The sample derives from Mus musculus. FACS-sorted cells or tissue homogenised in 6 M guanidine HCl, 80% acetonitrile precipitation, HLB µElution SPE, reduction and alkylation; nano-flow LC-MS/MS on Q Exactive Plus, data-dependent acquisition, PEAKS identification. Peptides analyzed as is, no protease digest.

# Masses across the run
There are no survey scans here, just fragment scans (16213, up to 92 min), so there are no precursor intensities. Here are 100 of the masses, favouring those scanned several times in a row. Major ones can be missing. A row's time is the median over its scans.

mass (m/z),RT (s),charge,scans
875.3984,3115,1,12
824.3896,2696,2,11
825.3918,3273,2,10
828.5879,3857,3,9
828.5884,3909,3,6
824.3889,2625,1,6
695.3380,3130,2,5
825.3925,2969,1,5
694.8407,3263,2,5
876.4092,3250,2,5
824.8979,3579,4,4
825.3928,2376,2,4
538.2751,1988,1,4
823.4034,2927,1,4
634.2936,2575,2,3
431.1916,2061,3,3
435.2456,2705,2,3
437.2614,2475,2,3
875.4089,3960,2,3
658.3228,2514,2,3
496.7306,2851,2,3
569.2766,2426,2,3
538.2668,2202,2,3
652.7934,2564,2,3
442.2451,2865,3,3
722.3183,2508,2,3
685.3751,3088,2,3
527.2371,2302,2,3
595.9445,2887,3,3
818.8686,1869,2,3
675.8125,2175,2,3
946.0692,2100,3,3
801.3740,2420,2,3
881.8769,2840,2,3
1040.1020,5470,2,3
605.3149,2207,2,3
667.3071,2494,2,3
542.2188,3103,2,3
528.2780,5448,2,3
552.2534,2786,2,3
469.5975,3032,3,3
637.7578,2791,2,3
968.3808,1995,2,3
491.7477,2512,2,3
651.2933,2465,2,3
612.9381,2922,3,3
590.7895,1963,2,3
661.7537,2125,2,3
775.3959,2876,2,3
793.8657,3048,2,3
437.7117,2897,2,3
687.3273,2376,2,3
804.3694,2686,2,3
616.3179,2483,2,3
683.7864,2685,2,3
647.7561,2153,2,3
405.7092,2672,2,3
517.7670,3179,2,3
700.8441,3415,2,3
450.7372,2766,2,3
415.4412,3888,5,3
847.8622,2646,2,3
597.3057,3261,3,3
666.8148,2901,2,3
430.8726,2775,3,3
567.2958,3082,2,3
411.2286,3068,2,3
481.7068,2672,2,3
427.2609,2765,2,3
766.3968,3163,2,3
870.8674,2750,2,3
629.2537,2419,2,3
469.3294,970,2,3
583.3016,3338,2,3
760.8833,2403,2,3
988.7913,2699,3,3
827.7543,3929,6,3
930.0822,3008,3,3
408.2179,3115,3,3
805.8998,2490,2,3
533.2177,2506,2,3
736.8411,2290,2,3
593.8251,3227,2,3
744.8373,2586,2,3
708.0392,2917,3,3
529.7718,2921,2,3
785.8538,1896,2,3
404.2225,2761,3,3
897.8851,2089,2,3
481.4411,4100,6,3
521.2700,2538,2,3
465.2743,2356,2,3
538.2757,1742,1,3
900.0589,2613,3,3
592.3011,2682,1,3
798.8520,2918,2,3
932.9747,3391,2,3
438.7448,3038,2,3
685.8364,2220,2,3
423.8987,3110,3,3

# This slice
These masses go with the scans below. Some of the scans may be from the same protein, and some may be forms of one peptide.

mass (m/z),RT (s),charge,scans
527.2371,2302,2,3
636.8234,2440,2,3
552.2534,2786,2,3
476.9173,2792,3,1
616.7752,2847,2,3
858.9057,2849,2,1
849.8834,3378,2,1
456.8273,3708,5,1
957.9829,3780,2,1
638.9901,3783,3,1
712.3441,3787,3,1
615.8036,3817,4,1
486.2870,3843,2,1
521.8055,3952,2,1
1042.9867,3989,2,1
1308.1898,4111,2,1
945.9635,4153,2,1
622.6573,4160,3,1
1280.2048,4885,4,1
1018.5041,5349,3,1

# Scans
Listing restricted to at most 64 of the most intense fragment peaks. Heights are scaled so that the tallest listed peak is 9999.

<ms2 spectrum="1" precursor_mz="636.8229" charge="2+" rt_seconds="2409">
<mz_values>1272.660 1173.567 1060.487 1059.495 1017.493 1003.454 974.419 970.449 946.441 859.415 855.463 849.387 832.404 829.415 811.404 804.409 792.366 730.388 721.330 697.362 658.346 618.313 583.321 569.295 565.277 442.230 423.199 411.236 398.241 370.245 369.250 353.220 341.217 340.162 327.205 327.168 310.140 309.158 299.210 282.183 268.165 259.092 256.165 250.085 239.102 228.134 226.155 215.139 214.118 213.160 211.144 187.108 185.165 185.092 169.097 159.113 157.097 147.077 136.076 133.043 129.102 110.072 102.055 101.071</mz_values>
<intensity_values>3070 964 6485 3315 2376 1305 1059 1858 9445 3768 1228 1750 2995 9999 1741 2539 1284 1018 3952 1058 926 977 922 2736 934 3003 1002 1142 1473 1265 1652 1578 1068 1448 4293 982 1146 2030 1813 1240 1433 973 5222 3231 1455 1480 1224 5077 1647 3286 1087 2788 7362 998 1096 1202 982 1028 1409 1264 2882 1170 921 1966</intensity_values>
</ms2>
Peak identities:
m/z 250.085: y2
m/z 721.330: y7
m/z 792.366: y8
m/z 849.387: y9
m/z 946.441: y10
m/z 1003.454: y11
m/z 1060.487: y12
m/z 1173.567: y13
m/z 213.160: b2
m/z 327.205: b4
m/z 185.165: a2
m/z 299.210: a4
m/z 228.134: int(LGG)
m/z 411.236: int(PGAGK)
m/z 101.071: immonium Q
m/z 133.043: immonium C(cam)
Match: VLGGPGAGKGTQC(+57.02)A
Estimated confidence: 0.99
Source protein: UMP-CMP kinase (Cmpk1, Q9DBP5)

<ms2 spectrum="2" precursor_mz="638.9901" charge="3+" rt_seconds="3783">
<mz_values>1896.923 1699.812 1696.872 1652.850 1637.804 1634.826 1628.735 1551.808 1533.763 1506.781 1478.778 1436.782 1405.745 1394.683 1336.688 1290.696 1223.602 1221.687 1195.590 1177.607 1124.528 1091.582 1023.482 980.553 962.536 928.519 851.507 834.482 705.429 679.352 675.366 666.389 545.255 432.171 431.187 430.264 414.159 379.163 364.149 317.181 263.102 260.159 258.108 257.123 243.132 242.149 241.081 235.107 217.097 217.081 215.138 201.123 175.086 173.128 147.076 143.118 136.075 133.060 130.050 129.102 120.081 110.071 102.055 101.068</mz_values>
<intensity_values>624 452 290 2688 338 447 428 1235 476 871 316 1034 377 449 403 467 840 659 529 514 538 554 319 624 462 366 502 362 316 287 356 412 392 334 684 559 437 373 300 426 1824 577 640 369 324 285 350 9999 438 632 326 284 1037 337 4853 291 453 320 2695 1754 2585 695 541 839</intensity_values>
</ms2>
Peak identities:
m/z 147.076: y1
m/z 260.159: y2
m/z 317.181: y3
m/z 430.264: y4
m/z 666.389: y6
m/z 851.507: y8
m/z 980.553: y9
m/z 1221.687: y11
m/z 1436.782: y13
m/z 1551.808: y14
m/z 1652.850: y15
m/z 263.102: b2
m/z 364.149: b3
m/z 130.050: y1-17
m/z 242.149: y2-18
m/z 243.132: y2-17
m/z 834.482: y8-17
m/z 962.536: y9-18
m/z 1091.582: y10-17
m/z 235.107: a2
m/z 217.081: int(TD)
m/z 258.108: int(QE)
m/z 432.171: int(TDSQ)
m/z 102.055: immonium E
m/z 110.071: immonium H
m/z 120.081: immonium F
Match: DFTDSQLQEGKHVIGLQ
Estimated confidence: 0.99
Source protein: Transgelin (Tagln, P37804)

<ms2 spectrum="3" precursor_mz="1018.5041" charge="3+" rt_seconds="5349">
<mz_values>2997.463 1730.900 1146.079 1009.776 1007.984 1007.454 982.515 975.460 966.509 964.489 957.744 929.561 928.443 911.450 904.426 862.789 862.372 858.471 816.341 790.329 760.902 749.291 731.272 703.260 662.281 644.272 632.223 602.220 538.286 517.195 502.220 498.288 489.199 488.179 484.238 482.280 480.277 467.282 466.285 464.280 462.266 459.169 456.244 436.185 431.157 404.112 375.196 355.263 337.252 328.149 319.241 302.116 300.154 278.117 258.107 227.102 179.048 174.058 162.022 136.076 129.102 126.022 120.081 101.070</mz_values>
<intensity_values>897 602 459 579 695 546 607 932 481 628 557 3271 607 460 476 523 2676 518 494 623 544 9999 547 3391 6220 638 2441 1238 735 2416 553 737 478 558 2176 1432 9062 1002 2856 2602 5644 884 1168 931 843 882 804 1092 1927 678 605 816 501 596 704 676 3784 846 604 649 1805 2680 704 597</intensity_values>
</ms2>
Peak identities: none
Match: unknown

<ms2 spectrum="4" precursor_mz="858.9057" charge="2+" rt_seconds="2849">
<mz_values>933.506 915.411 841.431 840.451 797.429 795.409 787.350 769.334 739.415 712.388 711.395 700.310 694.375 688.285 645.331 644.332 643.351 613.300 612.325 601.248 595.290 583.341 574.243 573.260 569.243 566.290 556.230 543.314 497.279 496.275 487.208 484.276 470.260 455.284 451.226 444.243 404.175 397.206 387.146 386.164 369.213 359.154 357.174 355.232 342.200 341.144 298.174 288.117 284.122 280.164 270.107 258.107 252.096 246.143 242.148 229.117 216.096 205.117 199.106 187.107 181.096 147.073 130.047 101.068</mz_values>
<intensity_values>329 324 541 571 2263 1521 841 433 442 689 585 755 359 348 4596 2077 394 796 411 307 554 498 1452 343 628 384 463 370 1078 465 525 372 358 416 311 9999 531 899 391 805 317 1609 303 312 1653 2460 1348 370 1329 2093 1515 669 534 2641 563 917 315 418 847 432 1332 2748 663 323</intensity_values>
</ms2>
Peak identities:
m/z 147.073: y1
m/z 246.143: y2
m/z 444.243: y4
m/z 543.314: y5
m/z 711.395: y7
m/z 288.117: b3
m/z 359.154: b4
m/z 487.208: b5
m/z 574.243: b6
m/z 130.047: y1-17
m/z 229.117: y2-17
m/z 694.375: y7-17
m/z 270.107: b3-18
m/z 341.144: b4-18
m/z 556.230: b6-18
m/z 280.164: int(VPT-18)
m/z 298.174: int(VPT)
m/z 369.213: int(AVPT)
Match: (+42.01)-ASSAQSSGSSGGPAVPTVQ
Estimated confidence: 0.90
Source protein: Staphylococcal nuclease domain-containing protein 1 (Snd1, Q78PY7)

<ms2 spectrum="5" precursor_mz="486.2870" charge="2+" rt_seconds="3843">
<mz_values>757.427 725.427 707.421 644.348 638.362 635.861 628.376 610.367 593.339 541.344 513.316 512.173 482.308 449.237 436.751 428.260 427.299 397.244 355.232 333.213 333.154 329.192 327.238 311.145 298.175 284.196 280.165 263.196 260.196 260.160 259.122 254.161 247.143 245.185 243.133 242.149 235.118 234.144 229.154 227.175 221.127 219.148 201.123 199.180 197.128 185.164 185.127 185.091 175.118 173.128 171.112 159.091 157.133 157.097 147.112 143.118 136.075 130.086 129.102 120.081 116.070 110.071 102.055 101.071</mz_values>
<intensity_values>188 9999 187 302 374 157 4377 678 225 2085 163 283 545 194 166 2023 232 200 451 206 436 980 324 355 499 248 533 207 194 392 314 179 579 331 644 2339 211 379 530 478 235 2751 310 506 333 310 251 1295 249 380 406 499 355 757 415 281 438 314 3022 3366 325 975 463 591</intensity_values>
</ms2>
Peak identities:
m/z 116.070: y1
m/z 329.192: y3
m/z 428.260: y4
m/z 541.344: y5
m/z 628.376: y6
m/z 725.427: y7
m/z 436.751: y8(2+)
m/z 247.143: b2
m/z 254.161: y2-18
m/z 610.367: y6-18
m/z 707.421: y7-18
m/z 219.148: a2
m/z 129.102: int(VG-28)
m/z 157.097: int(VG)
m/z 173.128: int(SI-28)
m/z 185.091: int(PS)
m/z 201.123: int(SI)
m/z 280.165: int(PSI-18)
m/z 298.175: int(PSI)
m/z 397.244: int(PSIV)
m/z 120.081: immonium F
Match: VFPSIVGRP
Estimated confidence: 0.99
Source protein: Actin, cytoplasmic 1 (Actb, P60710) (or a close relative)

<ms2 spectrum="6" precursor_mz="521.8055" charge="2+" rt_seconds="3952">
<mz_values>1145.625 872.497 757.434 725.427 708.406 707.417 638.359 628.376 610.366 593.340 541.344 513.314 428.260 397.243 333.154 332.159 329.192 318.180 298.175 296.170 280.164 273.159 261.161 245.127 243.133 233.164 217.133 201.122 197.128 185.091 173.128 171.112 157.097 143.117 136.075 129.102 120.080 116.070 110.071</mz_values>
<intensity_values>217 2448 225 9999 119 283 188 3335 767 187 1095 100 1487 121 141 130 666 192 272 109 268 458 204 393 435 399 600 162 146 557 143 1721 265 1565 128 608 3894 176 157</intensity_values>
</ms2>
Against scan 5, this peptide measures about 71.04 Da heavier. Recurring here: that scan's y1, y3, y4, y5, y6 and y7. Moved by the same mass: that scan's b2 to 318.180 (b3 here).
Peak identities:
m/z 116.070: y1
m/z 329.192: y3
m/z 428.260: y4
m/z 541.344: y5
m/z 628.376: y6
m/z 725.427: y7
m/z 872.497: y8
m/z 171.112: b2
m/z 318.180: b3
m/z 610.366: y6-18
m/z 707.417: y7-18
m/z 708.406: y7-17
m/z 143.117: a2
m/z 129.102: int(VG-28)
m/z 157.097: int(VG)
m/z 173.128: int(SI-28)
m/z 185.091: int(PS)
m/z 201.122: int(SI)
m/z 217.133: int(FP-28)
m/z 245.127: int(FP)
m/z 280.164: int(PSI-18)
m/z 298.175: int(PSI)
m/z 332.159: int(FPS)
m/z 397.243: int(PSIV)
m/z 120.080: immonium F
Match: AVFPSIVGRP
Estimated confidence: 0.99
Source protein: Actin, cytoplasmic 1 (Actb, P60710) (or a close relative)

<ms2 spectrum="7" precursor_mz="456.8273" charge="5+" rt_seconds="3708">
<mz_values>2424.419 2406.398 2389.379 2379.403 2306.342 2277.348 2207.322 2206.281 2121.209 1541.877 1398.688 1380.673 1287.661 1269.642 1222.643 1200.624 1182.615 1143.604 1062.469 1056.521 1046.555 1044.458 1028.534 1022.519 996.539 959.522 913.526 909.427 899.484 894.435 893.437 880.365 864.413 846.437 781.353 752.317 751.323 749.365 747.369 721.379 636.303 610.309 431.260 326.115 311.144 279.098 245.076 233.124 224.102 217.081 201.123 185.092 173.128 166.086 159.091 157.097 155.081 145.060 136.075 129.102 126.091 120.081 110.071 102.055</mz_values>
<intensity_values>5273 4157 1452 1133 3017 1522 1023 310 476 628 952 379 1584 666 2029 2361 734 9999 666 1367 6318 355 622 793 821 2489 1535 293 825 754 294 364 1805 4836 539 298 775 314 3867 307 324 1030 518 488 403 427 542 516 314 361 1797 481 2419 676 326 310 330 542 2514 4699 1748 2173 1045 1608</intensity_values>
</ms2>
Peak identities:
m/z 166.086: y1
m/z 326.115: y2
m/z 610.309: y4
m/z 747.369: y5
m/z 846.437: y6
m/z 959.522: y7
m/z 1046.555: y8
m/z 1143.604: y9
m/z 1200.624: y10
m/z 1287.661: y11
m/z 201.123: b2
m/z 864.413: b7
m/z 1028.534: y8-18
m/z 1182.615: y10-18
m/z 1269.642: y11-18
m/z 1398.688: y12-18
m/z 1062.469: b9-18
m/z 173.128: a2
m/z 145.060: int(SG)
m/z 155.081: int(GP)
m/z 157.097: int(PS-28)
m/z 185.092: int(PS)
m/z 217.081: int(ES)
m/z 245.076: int(DE)
m/z 279.098: int(YD)
m/z 102.055: immonium E
m/z 110.071: immonium H
m/z 120.081: immonium F
m/z 136.075: immonium Y
Match: ISKQEYDESGPSIVHRKC(+57.02)F
Estimated confidence: 0.99
Source protein: Actin, cytoplasmic 1 (Actb, P60710) (or a close relative)

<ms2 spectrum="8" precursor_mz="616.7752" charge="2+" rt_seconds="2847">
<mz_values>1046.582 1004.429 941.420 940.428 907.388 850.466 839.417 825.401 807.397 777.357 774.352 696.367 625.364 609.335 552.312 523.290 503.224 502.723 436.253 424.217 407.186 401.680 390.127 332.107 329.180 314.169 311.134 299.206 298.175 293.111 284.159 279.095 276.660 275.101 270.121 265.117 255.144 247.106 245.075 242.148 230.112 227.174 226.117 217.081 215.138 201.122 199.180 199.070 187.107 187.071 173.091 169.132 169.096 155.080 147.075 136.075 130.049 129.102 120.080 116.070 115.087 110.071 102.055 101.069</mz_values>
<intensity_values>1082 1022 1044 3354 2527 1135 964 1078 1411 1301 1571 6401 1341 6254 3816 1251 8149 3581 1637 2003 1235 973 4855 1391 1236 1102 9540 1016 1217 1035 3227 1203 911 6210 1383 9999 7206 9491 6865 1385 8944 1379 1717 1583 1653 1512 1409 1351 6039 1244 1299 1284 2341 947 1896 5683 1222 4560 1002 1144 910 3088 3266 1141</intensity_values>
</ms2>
Peak identities:
m/z 255.144: y2
m/z 552.312: y5
m/z 276.660: y5(2+)
m/z 609.335: y6
m/z 696.367: y7
m/z 825.401: y8
m/z 940.428: y9
m/z 293.111: b2
m/z 807.397: y8-18
m/z 275.101: b2-18
m/z 390.127: b3-18
m/z 102.055: a1
m/z 265.117: a2
m/z 298.175: int(PSI)
m/z 332.107: int(DES)
m/z 110.071: immonium H
m/z 136.075: immonium Y
Match: EYDESGPSIVH
Estimated confidence: 0.99
Source protein: Actin, cytoplasmic 1 (Actb, P60710) (or a close relative)

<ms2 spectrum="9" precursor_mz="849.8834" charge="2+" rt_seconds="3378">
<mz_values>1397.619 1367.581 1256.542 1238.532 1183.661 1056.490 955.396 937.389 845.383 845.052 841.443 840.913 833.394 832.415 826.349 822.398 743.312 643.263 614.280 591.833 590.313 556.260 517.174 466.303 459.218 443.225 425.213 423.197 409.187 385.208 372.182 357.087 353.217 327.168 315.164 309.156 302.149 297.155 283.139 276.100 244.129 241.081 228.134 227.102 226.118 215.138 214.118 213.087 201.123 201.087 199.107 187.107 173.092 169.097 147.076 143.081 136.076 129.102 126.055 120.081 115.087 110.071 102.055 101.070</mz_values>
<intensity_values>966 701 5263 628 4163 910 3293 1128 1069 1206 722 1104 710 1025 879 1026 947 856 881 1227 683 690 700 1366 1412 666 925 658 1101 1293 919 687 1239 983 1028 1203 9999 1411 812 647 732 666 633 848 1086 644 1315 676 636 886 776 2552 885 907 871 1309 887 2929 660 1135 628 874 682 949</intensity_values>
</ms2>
Peak identities:
m/z 302.149: y2
m/z 643.263: y5
m/z 1256.542: y11
m/z 143.081: b2
m/z 214.118: b3
m/z 315.164: b4
m/z 443.225: b5
m/z 1056.490: b11
m/z 1397.619: b14
m/z 1238.532: y11-18
m/z 1367.581: y12-17
m/z 297.155: b4-18
m/z 425.213: b5-18
m/z 822.398: b9-18
m/z 115.087: a2
m/z 226.118: int(AAT-18)
m/z 244.129: int(AAT)
m/z 309.156: int(TQP-18)
m/z 327.168: int(TQP)
m/z 614.280: int(PDGKDT)
m/z 101.070: immonium Q
m/z 102.055: immonium E
Match: AAATQPDGKDTPDEPW
Estimated confidence: 0.90
Source protein: Staphylococcal nuclease domain-containing protein 1 (Snd1, Q78PY7)

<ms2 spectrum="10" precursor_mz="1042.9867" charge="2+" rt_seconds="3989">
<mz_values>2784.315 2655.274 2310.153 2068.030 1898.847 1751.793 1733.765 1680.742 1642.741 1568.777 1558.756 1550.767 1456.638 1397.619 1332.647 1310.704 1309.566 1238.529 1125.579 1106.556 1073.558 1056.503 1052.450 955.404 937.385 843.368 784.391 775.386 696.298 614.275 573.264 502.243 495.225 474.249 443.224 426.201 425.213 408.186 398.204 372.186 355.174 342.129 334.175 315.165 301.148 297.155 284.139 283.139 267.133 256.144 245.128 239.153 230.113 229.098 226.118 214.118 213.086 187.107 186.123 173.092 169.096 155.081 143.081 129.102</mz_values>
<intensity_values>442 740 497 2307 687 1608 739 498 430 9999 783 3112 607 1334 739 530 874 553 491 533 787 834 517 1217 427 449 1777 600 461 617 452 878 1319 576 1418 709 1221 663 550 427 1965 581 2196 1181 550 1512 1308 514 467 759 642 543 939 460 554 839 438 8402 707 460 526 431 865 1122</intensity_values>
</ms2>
Against scan 9, the neutral mass is about 386.21 Da heavier. Recurring here: that scan's b2, b3, b4, b5 and b14. Moved by the same mass: scan 9's y11 to 1642.741 (y15 here).
Peak identities:
m/z 187.107: y2
m/z 334.175: y3
m/z 1642.741: y15
m/z 143.081: b2
m/z 214.118: b3
m/z 315.165: b4
m/z 443.224: b5
m/z 1397.619: b14
m/z 1680.742: b16
m/z 1751.793: b17
m/z 1898.847: b18
m/z 169.096: y2-18
m/z 297.155: b4-18
m/z 425.213: b5-18
m/z 426.201: b5-17
m/z 1733.765: b17-18
m/z 186.123: a3
m/z 283.139: int(ATQ-18)
m/z 301.148: int(ATQ)
m/z 342.129: int(PDE)
m/z 355.174: int(PWA)
m/z 372.186: int(AATQ)
m/z 398.204: int(ATQP)
m/z 502.243: int(PWAF)
m/z 614.275: int(PDGKDT)
m/z 696.298: int(PDEPWA)
Match: AAATQPDGKDTPDEPWAFPA
Estimated confidence: 0.90
Source protein: Staphylococcal nuclease domain-containing protein 1 (Snd1, Q78PY7)

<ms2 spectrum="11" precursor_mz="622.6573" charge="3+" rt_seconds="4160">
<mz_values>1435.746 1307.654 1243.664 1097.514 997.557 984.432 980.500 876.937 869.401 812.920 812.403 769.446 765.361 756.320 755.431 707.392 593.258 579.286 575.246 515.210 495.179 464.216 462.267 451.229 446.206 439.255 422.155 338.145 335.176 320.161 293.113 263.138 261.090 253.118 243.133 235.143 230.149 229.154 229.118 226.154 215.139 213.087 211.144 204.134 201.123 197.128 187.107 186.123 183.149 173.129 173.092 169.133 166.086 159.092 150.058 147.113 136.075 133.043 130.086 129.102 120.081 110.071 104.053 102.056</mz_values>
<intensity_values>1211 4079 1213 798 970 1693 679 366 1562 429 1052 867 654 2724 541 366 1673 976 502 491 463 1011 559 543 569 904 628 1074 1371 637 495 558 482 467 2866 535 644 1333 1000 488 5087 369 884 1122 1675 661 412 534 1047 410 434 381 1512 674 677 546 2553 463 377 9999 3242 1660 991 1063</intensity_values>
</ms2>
Peak identities:
m/z 147.113: y1
m/z 204.134: y2
m/z 335.176: y3
m/z 464.216: y4
m/z 593.258: y5
m/z 756.320: y6
m/z 869.401: y7
m/z 984.432: y8
m/z 1097.514: y9
m/z 1307.654: y11
m/z 1435.746: y12
m/z 876.937: y15(2+)
m/z 243.133: b2
m/z 769.446: b7
m/z 997.557: b9
m/z 129.102: y1-18
m/z 130.086: y1-17
m/z 186.123: y2-18
m/z 187.107: y2-17
m/z 446.206: y4-18
m/z 575.246: y5-18
m/z 215.139: a2
m/z 183.149: int(PI-28)
m/z 201.123: int(ID-28)
m/z 211.144: int(PI)
m/z 226.154: int(KP)
m/z 229.118: int(ID)
m/z 230.149: int(TK)
m/z 261.090: int(EM)
m/z 293.113: int(YE)
m/z 422.155: int(YEE)
m/z 439.255: int(PIID)
m/z 102.056: immonium E
m/z 104.053: immonium M
m/z 136.075: immonium Y
Match: LESTKPIIDLYEEMGK
Estimated confidence: 0.99
Source protein: UMP-CMP kinase (Cmpk1, Q9DBP5)

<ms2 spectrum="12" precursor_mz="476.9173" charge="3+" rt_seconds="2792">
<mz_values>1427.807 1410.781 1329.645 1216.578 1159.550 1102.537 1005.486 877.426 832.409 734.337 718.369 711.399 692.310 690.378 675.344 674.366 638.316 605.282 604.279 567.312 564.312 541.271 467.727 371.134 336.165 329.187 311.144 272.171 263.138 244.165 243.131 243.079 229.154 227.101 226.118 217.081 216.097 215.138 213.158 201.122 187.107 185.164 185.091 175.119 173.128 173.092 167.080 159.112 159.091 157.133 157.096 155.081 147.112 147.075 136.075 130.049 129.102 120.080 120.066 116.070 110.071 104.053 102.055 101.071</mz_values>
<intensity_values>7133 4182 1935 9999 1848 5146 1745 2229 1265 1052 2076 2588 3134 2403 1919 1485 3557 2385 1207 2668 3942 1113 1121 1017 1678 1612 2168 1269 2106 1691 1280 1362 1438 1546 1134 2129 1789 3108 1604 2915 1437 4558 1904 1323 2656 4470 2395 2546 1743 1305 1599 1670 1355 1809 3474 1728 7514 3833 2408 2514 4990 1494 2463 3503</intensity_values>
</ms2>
Relative to scan 1, this peptide measures about 156.10 Da heavier. Recurring here: that scan's b2. Moved by the same mass: that scan's y7 to 877.426 (y8 here), y9 to 1005.486 (y10 here), y10 to 1102.537 (y11 here), y11 to 1159.550 (y12 here), y12 to 1216.578 (y13 here).
Peak identities:
m/z 175.119: y1
m/z 692.310: y6
m/z 877.426: y8
m/z 1005.486: y10
m/z 1102.537: y11
m/z 1159.550: y12
m/z 1216.578: y13
m/z 213.158: b2
m/z 185.164: a2
m/z 226.118: int(PGA)
m/z 101.071: immonium Q
Match: VLGGPGAGKGTQC(+57.02)AR
Estimated confidence: 0.99
Source protein: UMP-CMP kinase (Cmpk1, Q9DBP5)

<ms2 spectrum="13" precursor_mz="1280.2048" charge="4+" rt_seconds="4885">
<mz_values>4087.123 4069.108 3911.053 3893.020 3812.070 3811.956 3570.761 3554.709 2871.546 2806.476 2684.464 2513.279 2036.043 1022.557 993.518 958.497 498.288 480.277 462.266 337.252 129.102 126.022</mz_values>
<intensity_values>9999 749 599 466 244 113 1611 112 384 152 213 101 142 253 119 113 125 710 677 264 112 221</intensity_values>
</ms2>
Peak identities: none
Match: no confident match

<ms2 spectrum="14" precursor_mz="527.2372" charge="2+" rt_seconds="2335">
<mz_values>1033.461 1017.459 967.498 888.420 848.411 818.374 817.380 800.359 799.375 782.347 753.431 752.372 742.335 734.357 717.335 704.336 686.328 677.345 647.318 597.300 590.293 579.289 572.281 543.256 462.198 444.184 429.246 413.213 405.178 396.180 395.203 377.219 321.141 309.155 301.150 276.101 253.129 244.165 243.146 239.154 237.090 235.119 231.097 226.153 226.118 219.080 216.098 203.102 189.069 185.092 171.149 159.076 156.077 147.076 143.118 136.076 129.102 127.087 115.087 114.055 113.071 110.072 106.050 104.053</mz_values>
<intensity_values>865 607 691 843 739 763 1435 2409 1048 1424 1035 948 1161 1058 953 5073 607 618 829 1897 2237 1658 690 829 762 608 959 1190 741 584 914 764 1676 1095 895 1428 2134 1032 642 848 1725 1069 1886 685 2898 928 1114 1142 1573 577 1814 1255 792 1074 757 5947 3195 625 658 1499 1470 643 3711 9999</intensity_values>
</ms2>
Peak identities:
m/z 106.050: y1
m/z 237.090: y2
m/z 114.055: b1
m/z 413.213: b4
m/z 597.300: b6
m/z 817.380: b8
m/z 219.080: y2-18
m/z 276.101: y3-18
m/z 405.178: y8-17(2+)
m/z 462.198: y9-17(2+)
m/z 395.203: b4-18
m/z 396.180: b4-17
m/z 579.289: b6-18
m/z 799.375: b8-18
m/z 800.359: b8-17
m/z 185.092: int(PS)
m/z 189.069: int(GM)
m/z 243.146: int(NK)
m/z 104.053: immonium M
m/z 136.076: immonium Y
Match: (+42.01)-ANKGPSYGMS
Estimated confidence: 0.99
Source protein: Transgelin (Tagln, P37804)

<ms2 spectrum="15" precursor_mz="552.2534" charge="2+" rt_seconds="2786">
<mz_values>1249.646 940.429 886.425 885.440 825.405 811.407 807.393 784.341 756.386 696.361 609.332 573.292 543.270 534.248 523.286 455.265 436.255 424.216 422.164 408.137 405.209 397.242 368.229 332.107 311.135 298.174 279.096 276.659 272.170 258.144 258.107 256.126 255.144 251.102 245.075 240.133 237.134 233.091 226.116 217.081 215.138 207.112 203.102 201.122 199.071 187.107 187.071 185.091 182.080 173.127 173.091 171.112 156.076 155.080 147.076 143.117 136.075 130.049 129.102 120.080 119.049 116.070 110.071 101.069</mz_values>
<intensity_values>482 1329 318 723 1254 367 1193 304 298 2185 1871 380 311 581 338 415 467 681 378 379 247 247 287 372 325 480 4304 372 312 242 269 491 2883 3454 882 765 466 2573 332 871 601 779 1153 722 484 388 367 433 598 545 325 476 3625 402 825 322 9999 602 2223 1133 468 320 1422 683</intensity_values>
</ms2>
Against scan 8, the neutral mass is about 129.04 Da lighter. Recurring here: scan 8's y2, y5(2+), y6, y7, y8 and y9.
Peak identities:
m/z 156.076: y1
m/z 255.144: y2
m/z 368.229: y3
m/z 455.265: y4
m/z 276.659: y5(2+)
m/z 609.332: y6
m/z 696.361: y7
m/z 825.405: y8
m/z 940.429: y9
m/z 279.096: b2
m/z 408.137: b3
m/z 237.134: y2-18
m/z 807.393: y8-18
m/z 251.102: a2
m/z 155.080: int(GP)
m/z 173.127: int(SI-28)
m/z 185.091: int(PS)
m/z 199.071: int(ES-18)
m/z 201.122: int(SI)
m/z 217.081: int(ES)
m/z 245.075: int(DE)
m/z 298.174: int(PSI)
m/z 332.107: int(DES)
m/z 397.242: int(PSIV)
m/z 110.071: immonium H
m/z 136.075: immonium Y
Match: YDESGPSIVH
Estimated confidence: 0.99
Source protein: Actin, cytoplasmic 1 (Actb, P60710) (or a close relative)

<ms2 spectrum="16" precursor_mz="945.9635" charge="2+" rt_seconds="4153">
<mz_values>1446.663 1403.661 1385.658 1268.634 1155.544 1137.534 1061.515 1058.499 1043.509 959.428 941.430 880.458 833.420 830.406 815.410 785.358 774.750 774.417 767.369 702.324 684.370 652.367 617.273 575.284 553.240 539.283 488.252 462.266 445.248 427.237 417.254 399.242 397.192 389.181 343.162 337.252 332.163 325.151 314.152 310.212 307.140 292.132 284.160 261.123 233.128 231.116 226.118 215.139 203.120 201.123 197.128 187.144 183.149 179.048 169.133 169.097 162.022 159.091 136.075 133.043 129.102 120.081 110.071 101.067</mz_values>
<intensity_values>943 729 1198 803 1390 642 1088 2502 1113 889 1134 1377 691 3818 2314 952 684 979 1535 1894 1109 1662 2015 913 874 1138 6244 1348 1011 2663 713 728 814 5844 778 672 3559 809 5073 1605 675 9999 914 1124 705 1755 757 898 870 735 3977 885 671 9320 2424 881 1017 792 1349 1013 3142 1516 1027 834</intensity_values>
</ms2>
Peak identities:
m/z 179.048: y1
m/z 292.132: y2
m/z 488.252: y4
m/z 575.284: y5
m/z 830.406: y8
m/z 1058.499: y10
m/z 1446.663: y13
m/z 231.116: b2
m/z 332.163: b3
m/z 445.248: b4
m/z 833.420: b7
m/z 1061.515: b9
m/z 1403.661: b13
m/z 314.152: b3-18
m/z 427.237: b4-18
m/z 815.410: b7-18
m/z 1043.509: b9-18
m/z 1385.658: b13-18
m/z 203.120: a2
m/z 417.254: a4
m/z 169.097: int(PA)
m/z 169.133: int(PV-28)
m/z 187.144: int(TI-28)
m/z 197.128: int(PV)
m/z 215.139: int(TI)
m/z 226.118: int(QP)
m/z 233.128: int(PY-28)
m/z 261.123: int(PY)
m/z 284.160: int(SPV)
m/z 310.212: int(PVI)
m/z 343.162: int(PASS)
m/z 389.181: int(PYQ)
m/z 397.192: int(PMPA)
m/z 539.283: int(PASSPV)
m/z 617.273: int(PYQPM)
m/z 133.043: immonium C(cam)
m/z 136.075: immonium Y
Match: VMTIPYQPMPASSPVIC(+57.02)
Estimated confidence: 0.99
Source protein: Poly(rC)-binding protein 1 (Pcbp1, P60335)

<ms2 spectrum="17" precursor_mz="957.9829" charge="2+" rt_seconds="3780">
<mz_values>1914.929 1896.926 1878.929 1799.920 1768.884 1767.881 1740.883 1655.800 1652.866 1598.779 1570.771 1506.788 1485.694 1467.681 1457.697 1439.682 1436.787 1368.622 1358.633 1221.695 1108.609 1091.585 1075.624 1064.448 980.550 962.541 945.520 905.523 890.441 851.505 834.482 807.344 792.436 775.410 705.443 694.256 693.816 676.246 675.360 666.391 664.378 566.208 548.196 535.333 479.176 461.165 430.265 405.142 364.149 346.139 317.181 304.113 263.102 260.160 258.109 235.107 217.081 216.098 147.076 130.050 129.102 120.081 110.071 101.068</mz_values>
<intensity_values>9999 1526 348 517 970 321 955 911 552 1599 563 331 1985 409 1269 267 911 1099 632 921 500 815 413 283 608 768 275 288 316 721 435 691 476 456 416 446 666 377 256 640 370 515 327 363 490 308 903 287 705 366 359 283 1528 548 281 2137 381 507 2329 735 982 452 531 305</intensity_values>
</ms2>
Same neutral mass as scan 2, in a different charge state and at about the same time. The peaks in common include scan 2's y3, y4, y6, y8, y9, y11, y13 and y15.
Peak identities:
m/z 147.076: y1
m/z 260.160: y2
m/z 317.181: y3
m/z 430.265: y4
m/z 666.391: y6
m/z 851.505: y8
m/z 980.550: y9
m/z 1108.609: y10
m/z 1221.695: y11
m/z 1436.787: y13
m/z 1652.866: y15
m/z 1799.920: y16
m/z 263.102: b2
m/z 364.149: b3
m/z 479.176: b4
m/z 566.208: b5
m/z 807.344: b7
m/z 1064.448: b9
m/z 693.816: b12(2+)
m/z 1485.694: b13
m/z 1598.779: b14
m/z 1655.800: b15
m/z 1768.884: b16
m/z 130.050: y1-17
m/z 834.482: y8-17
m/z 962.541: y9-18
m/z 1091.585: y10-17
m/z 346.139: b3-18
m/z 461.165: b4-18
m/z 548.196: b5-18
m/z 1368.622: b12-18
m/z 1467.681: b13-18
m/z 235.107: a2
m/z 1457.697: a13
m/z 1740.883: a16
m/z 216.098: int(SQ)
m/z 217.081: int(TD)
m/z 258.109: int(QE)
m/z 304.113: int(TDS)
m/z 110.071: immonium H
m/z 120.081: immonium F
Match: DFTDSQLQEGKHVIGLQ
Estimated confidence: 0.99
Source protein: Transgelin (Tagln, P37804)

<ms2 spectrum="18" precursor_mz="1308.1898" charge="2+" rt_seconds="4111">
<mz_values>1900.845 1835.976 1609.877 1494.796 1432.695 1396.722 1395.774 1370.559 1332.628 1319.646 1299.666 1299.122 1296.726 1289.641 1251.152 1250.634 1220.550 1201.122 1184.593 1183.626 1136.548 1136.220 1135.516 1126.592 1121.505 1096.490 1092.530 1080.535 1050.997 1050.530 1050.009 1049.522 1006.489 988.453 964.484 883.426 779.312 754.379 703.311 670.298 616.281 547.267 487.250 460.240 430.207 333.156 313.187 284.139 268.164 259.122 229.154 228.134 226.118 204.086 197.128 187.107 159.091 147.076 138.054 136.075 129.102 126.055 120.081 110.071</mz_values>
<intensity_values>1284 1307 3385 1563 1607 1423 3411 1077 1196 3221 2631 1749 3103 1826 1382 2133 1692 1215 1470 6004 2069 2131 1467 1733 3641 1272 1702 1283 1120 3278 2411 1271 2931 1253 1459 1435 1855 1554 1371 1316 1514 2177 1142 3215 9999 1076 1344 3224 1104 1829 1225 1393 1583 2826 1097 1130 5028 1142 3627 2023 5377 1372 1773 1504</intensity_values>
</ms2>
Peak identities:
m/z 460.240: y4
m/z 547.267: y5
m/z 1126.592: y10
m/z 1183.626: y11
m/z 1296.726: y12
m/z 1395.774: y13
m/z 1609.877: y15
m/z 1201.122: y22(2+)
m/z 779.312: b7
m/z 1006.489: b9
m/z 1121.505: b10
m/z 1220.550: b11
m/z 1319.646: b12
m/z 988.453: b9-18
m/z 187.107: a2
m/z 1299.666: prec-17(2+)
m/z 268.164: int(LGP)
m/z 313.187: int(PSK)
m/z 136.075: immonium Y
Match: DVGSYQEKVDVVLGPIQLQSPSKE
Estimated confidence: 0.90
Source protein: Scavenger receptor cysteine-rich domain-containing protein DMBT1 (Dmbt1, Q60997)

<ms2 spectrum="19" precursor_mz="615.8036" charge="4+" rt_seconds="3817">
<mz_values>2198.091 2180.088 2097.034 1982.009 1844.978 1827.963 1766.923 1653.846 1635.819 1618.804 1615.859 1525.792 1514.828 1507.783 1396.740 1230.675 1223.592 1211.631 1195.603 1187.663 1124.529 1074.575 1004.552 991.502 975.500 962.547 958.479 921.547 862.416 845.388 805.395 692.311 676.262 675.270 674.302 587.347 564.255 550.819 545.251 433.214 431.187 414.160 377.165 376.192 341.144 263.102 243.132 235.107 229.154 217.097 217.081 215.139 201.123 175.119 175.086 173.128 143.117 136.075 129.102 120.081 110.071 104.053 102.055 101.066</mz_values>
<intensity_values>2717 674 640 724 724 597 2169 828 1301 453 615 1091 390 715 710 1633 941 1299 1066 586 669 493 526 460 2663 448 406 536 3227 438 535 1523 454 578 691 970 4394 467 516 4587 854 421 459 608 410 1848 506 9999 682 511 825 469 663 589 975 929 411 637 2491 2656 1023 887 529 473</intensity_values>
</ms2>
Relative to scan 17, this peptide measures about 545.23 Da heavier. Shared peaks include scan 17's b2. Moved by the same mass: scan 17's y1 to 692.311 (y6 here), y2 to 805.395 (y7 here), y3 to 862.416 (y8 here), y4 to 975.500 (y9 here), y6 to 1211.631 (y11 here).
Peak identities:
m/z 175.119: y1
m/z 376.192: y3
m/z 433.214: y4
m/z 564.255: y5
m/z 692.311: y6
m/z 805.395: y7
m/z 862.416: y8
m/z 975.500: y9
m/z 1074.575: y10
m/z 1211.631: y11
m/z 1396.740: y13
m/z 1525.792: y14
m/z 1653.846: y15
m/z 1766.923: y16
m/z 1982.009: y18
m/z 991.502: y18(2+)
m/z 2097.034: y19
m/z 2198.091: y20
m/z 263.102: b2
m/z 674.302: y6-18
m/z 845.388: y8-17
m/z 958.479: y9-17
m/z 1507.783: y14-18
m/z 1635.819: y15-18
m/z 2180.088: y20-18
m/z 676.262: b6-18
m/z 235.107: a2
m/z 217.081: int(TD)
m/z 102.055: immonium E
m/z 104.053: immonium M
m/z 110.071: immonium H
m/z 120.081: immonium F
Match: DFTDSQLQEGKHVIGLQMGSNR
Estimated confidence: 0.99
Source protein: Transgelin (Tagln, P37804)

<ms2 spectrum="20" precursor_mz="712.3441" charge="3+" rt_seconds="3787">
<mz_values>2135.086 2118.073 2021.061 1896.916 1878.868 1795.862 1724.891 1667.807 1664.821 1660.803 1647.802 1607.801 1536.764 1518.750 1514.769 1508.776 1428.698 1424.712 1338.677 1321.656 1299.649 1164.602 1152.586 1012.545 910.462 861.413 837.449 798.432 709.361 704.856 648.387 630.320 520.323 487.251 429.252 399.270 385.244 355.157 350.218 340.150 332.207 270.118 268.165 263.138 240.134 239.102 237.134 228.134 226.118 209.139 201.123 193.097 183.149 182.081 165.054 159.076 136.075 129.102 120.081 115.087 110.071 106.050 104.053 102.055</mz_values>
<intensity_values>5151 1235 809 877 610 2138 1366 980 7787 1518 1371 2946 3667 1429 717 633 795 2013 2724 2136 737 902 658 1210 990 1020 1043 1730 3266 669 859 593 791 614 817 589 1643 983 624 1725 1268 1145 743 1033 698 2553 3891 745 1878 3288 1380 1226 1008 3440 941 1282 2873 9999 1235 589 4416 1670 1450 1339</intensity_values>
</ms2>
Peak identities:
m/z 182.081: y1
m/z 239.102: y2
m/z 340.150: y3
m/z 237.134: b2
m/z 350.218: b3
m/z 520.323: b5
m/z 648.387: b6
m/z 704.856: b14(2+)
m/z 1536.764: b15
m/z 1607.801: b16
m/z 1664.821: b17
m/z 1795.862: b18
m/z 1896.916: b19
m/z 332.207: b3-18
m/z 1518.750: b15-18
m/z 1647.802: b17-17
m/z 209.139: a2
m/z 1508.776: a15
m/z 159.076: int(AS)
m/z 104.053: immonium M
m/z 110.071: immonium H
m/z 136.075: immonium Y
Match: HVIGLQMGSNRGASQAGMTGY
Estimated confidence: 0.99
Source protein: Transgelin (Tagln, P37804)

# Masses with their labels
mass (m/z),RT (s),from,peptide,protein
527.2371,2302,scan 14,(+42.01)-ANKGPSYGMS,Tagln
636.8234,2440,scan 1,VLGGPGAGKGTQC(+57.02)A,Cmpk1
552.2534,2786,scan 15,YDESGPSIVH,Actb (or a close relative)
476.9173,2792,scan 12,VLGGPGAGKGTQC(+57.02)AR,Cmpk1
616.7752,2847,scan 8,EYDESGPSIVH,Actb (or a close relative)
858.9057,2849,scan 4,(+42.01)-ASSAQSSGSSGGPAVPTVQ,Snd1
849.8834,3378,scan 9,AAATQPDGKDTPDEPW,Snd1
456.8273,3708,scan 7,ISKQEYDESGPSIVHRKC(+57.02)F,Actb (or a close relative)
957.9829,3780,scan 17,DFTDSQLQEGKHVIGLQ,Tagln
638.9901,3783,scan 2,DFTDSQLQEGKHVIGLQ,Tagln
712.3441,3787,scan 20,HVIGLQMGSNRGASQAGMTGY,Tagln
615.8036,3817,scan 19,DFTDSQLQEGKHVIGLQMGSNR,Tagln
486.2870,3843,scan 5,VFPSIVGRP,Actb (or a close relative)
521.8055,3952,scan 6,AVFPSIVGRP,Actb (or a close relative)
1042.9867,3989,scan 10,AAATQPDGKDTPDEPWAFPA,Snd1
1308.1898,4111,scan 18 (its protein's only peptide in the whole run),DVGSYQEKVDVVLGPIQLQSPSKE,Dmbt1 (rests on one peptide)
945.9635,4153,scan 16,VMTIPYQPMPASSPVIC(+57.02),Pcbp1
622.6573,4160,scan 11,LESTKPIIDLYEEMGK,Cmpk1
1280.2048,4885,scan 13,unknown,-
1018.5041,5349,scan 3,unknown,-

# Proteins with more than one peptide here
- Scans 1, 11 and 12: 3 peptides of UMP-CMP kinase (Cmpk1, Q9DBP5). These scans cover residues 8-22 and 156-171 of its 196 residues.
- Scans 2, 14, 17, 19 and 20: 4 peptides of Transgelin (Tagln, P37804). These scans cover residues 2-11 and 162-193 of its 201 residues.
- Scans 4, 9 and 10: 3 peptides of Staphylococcal nuclease domain-containing protein 1 (Snd1, Q78PY7). These scans cover residues 2-20 and 63-82 of its 910 residues.
- Scans 5, 6, 7, 8 and 15: 5 peptides of Actin, cytoplasmic 1 (Actb, P60710). These scans cover residues 29-38 and 357-375 of its 375 residues. Each could also come from a close relative.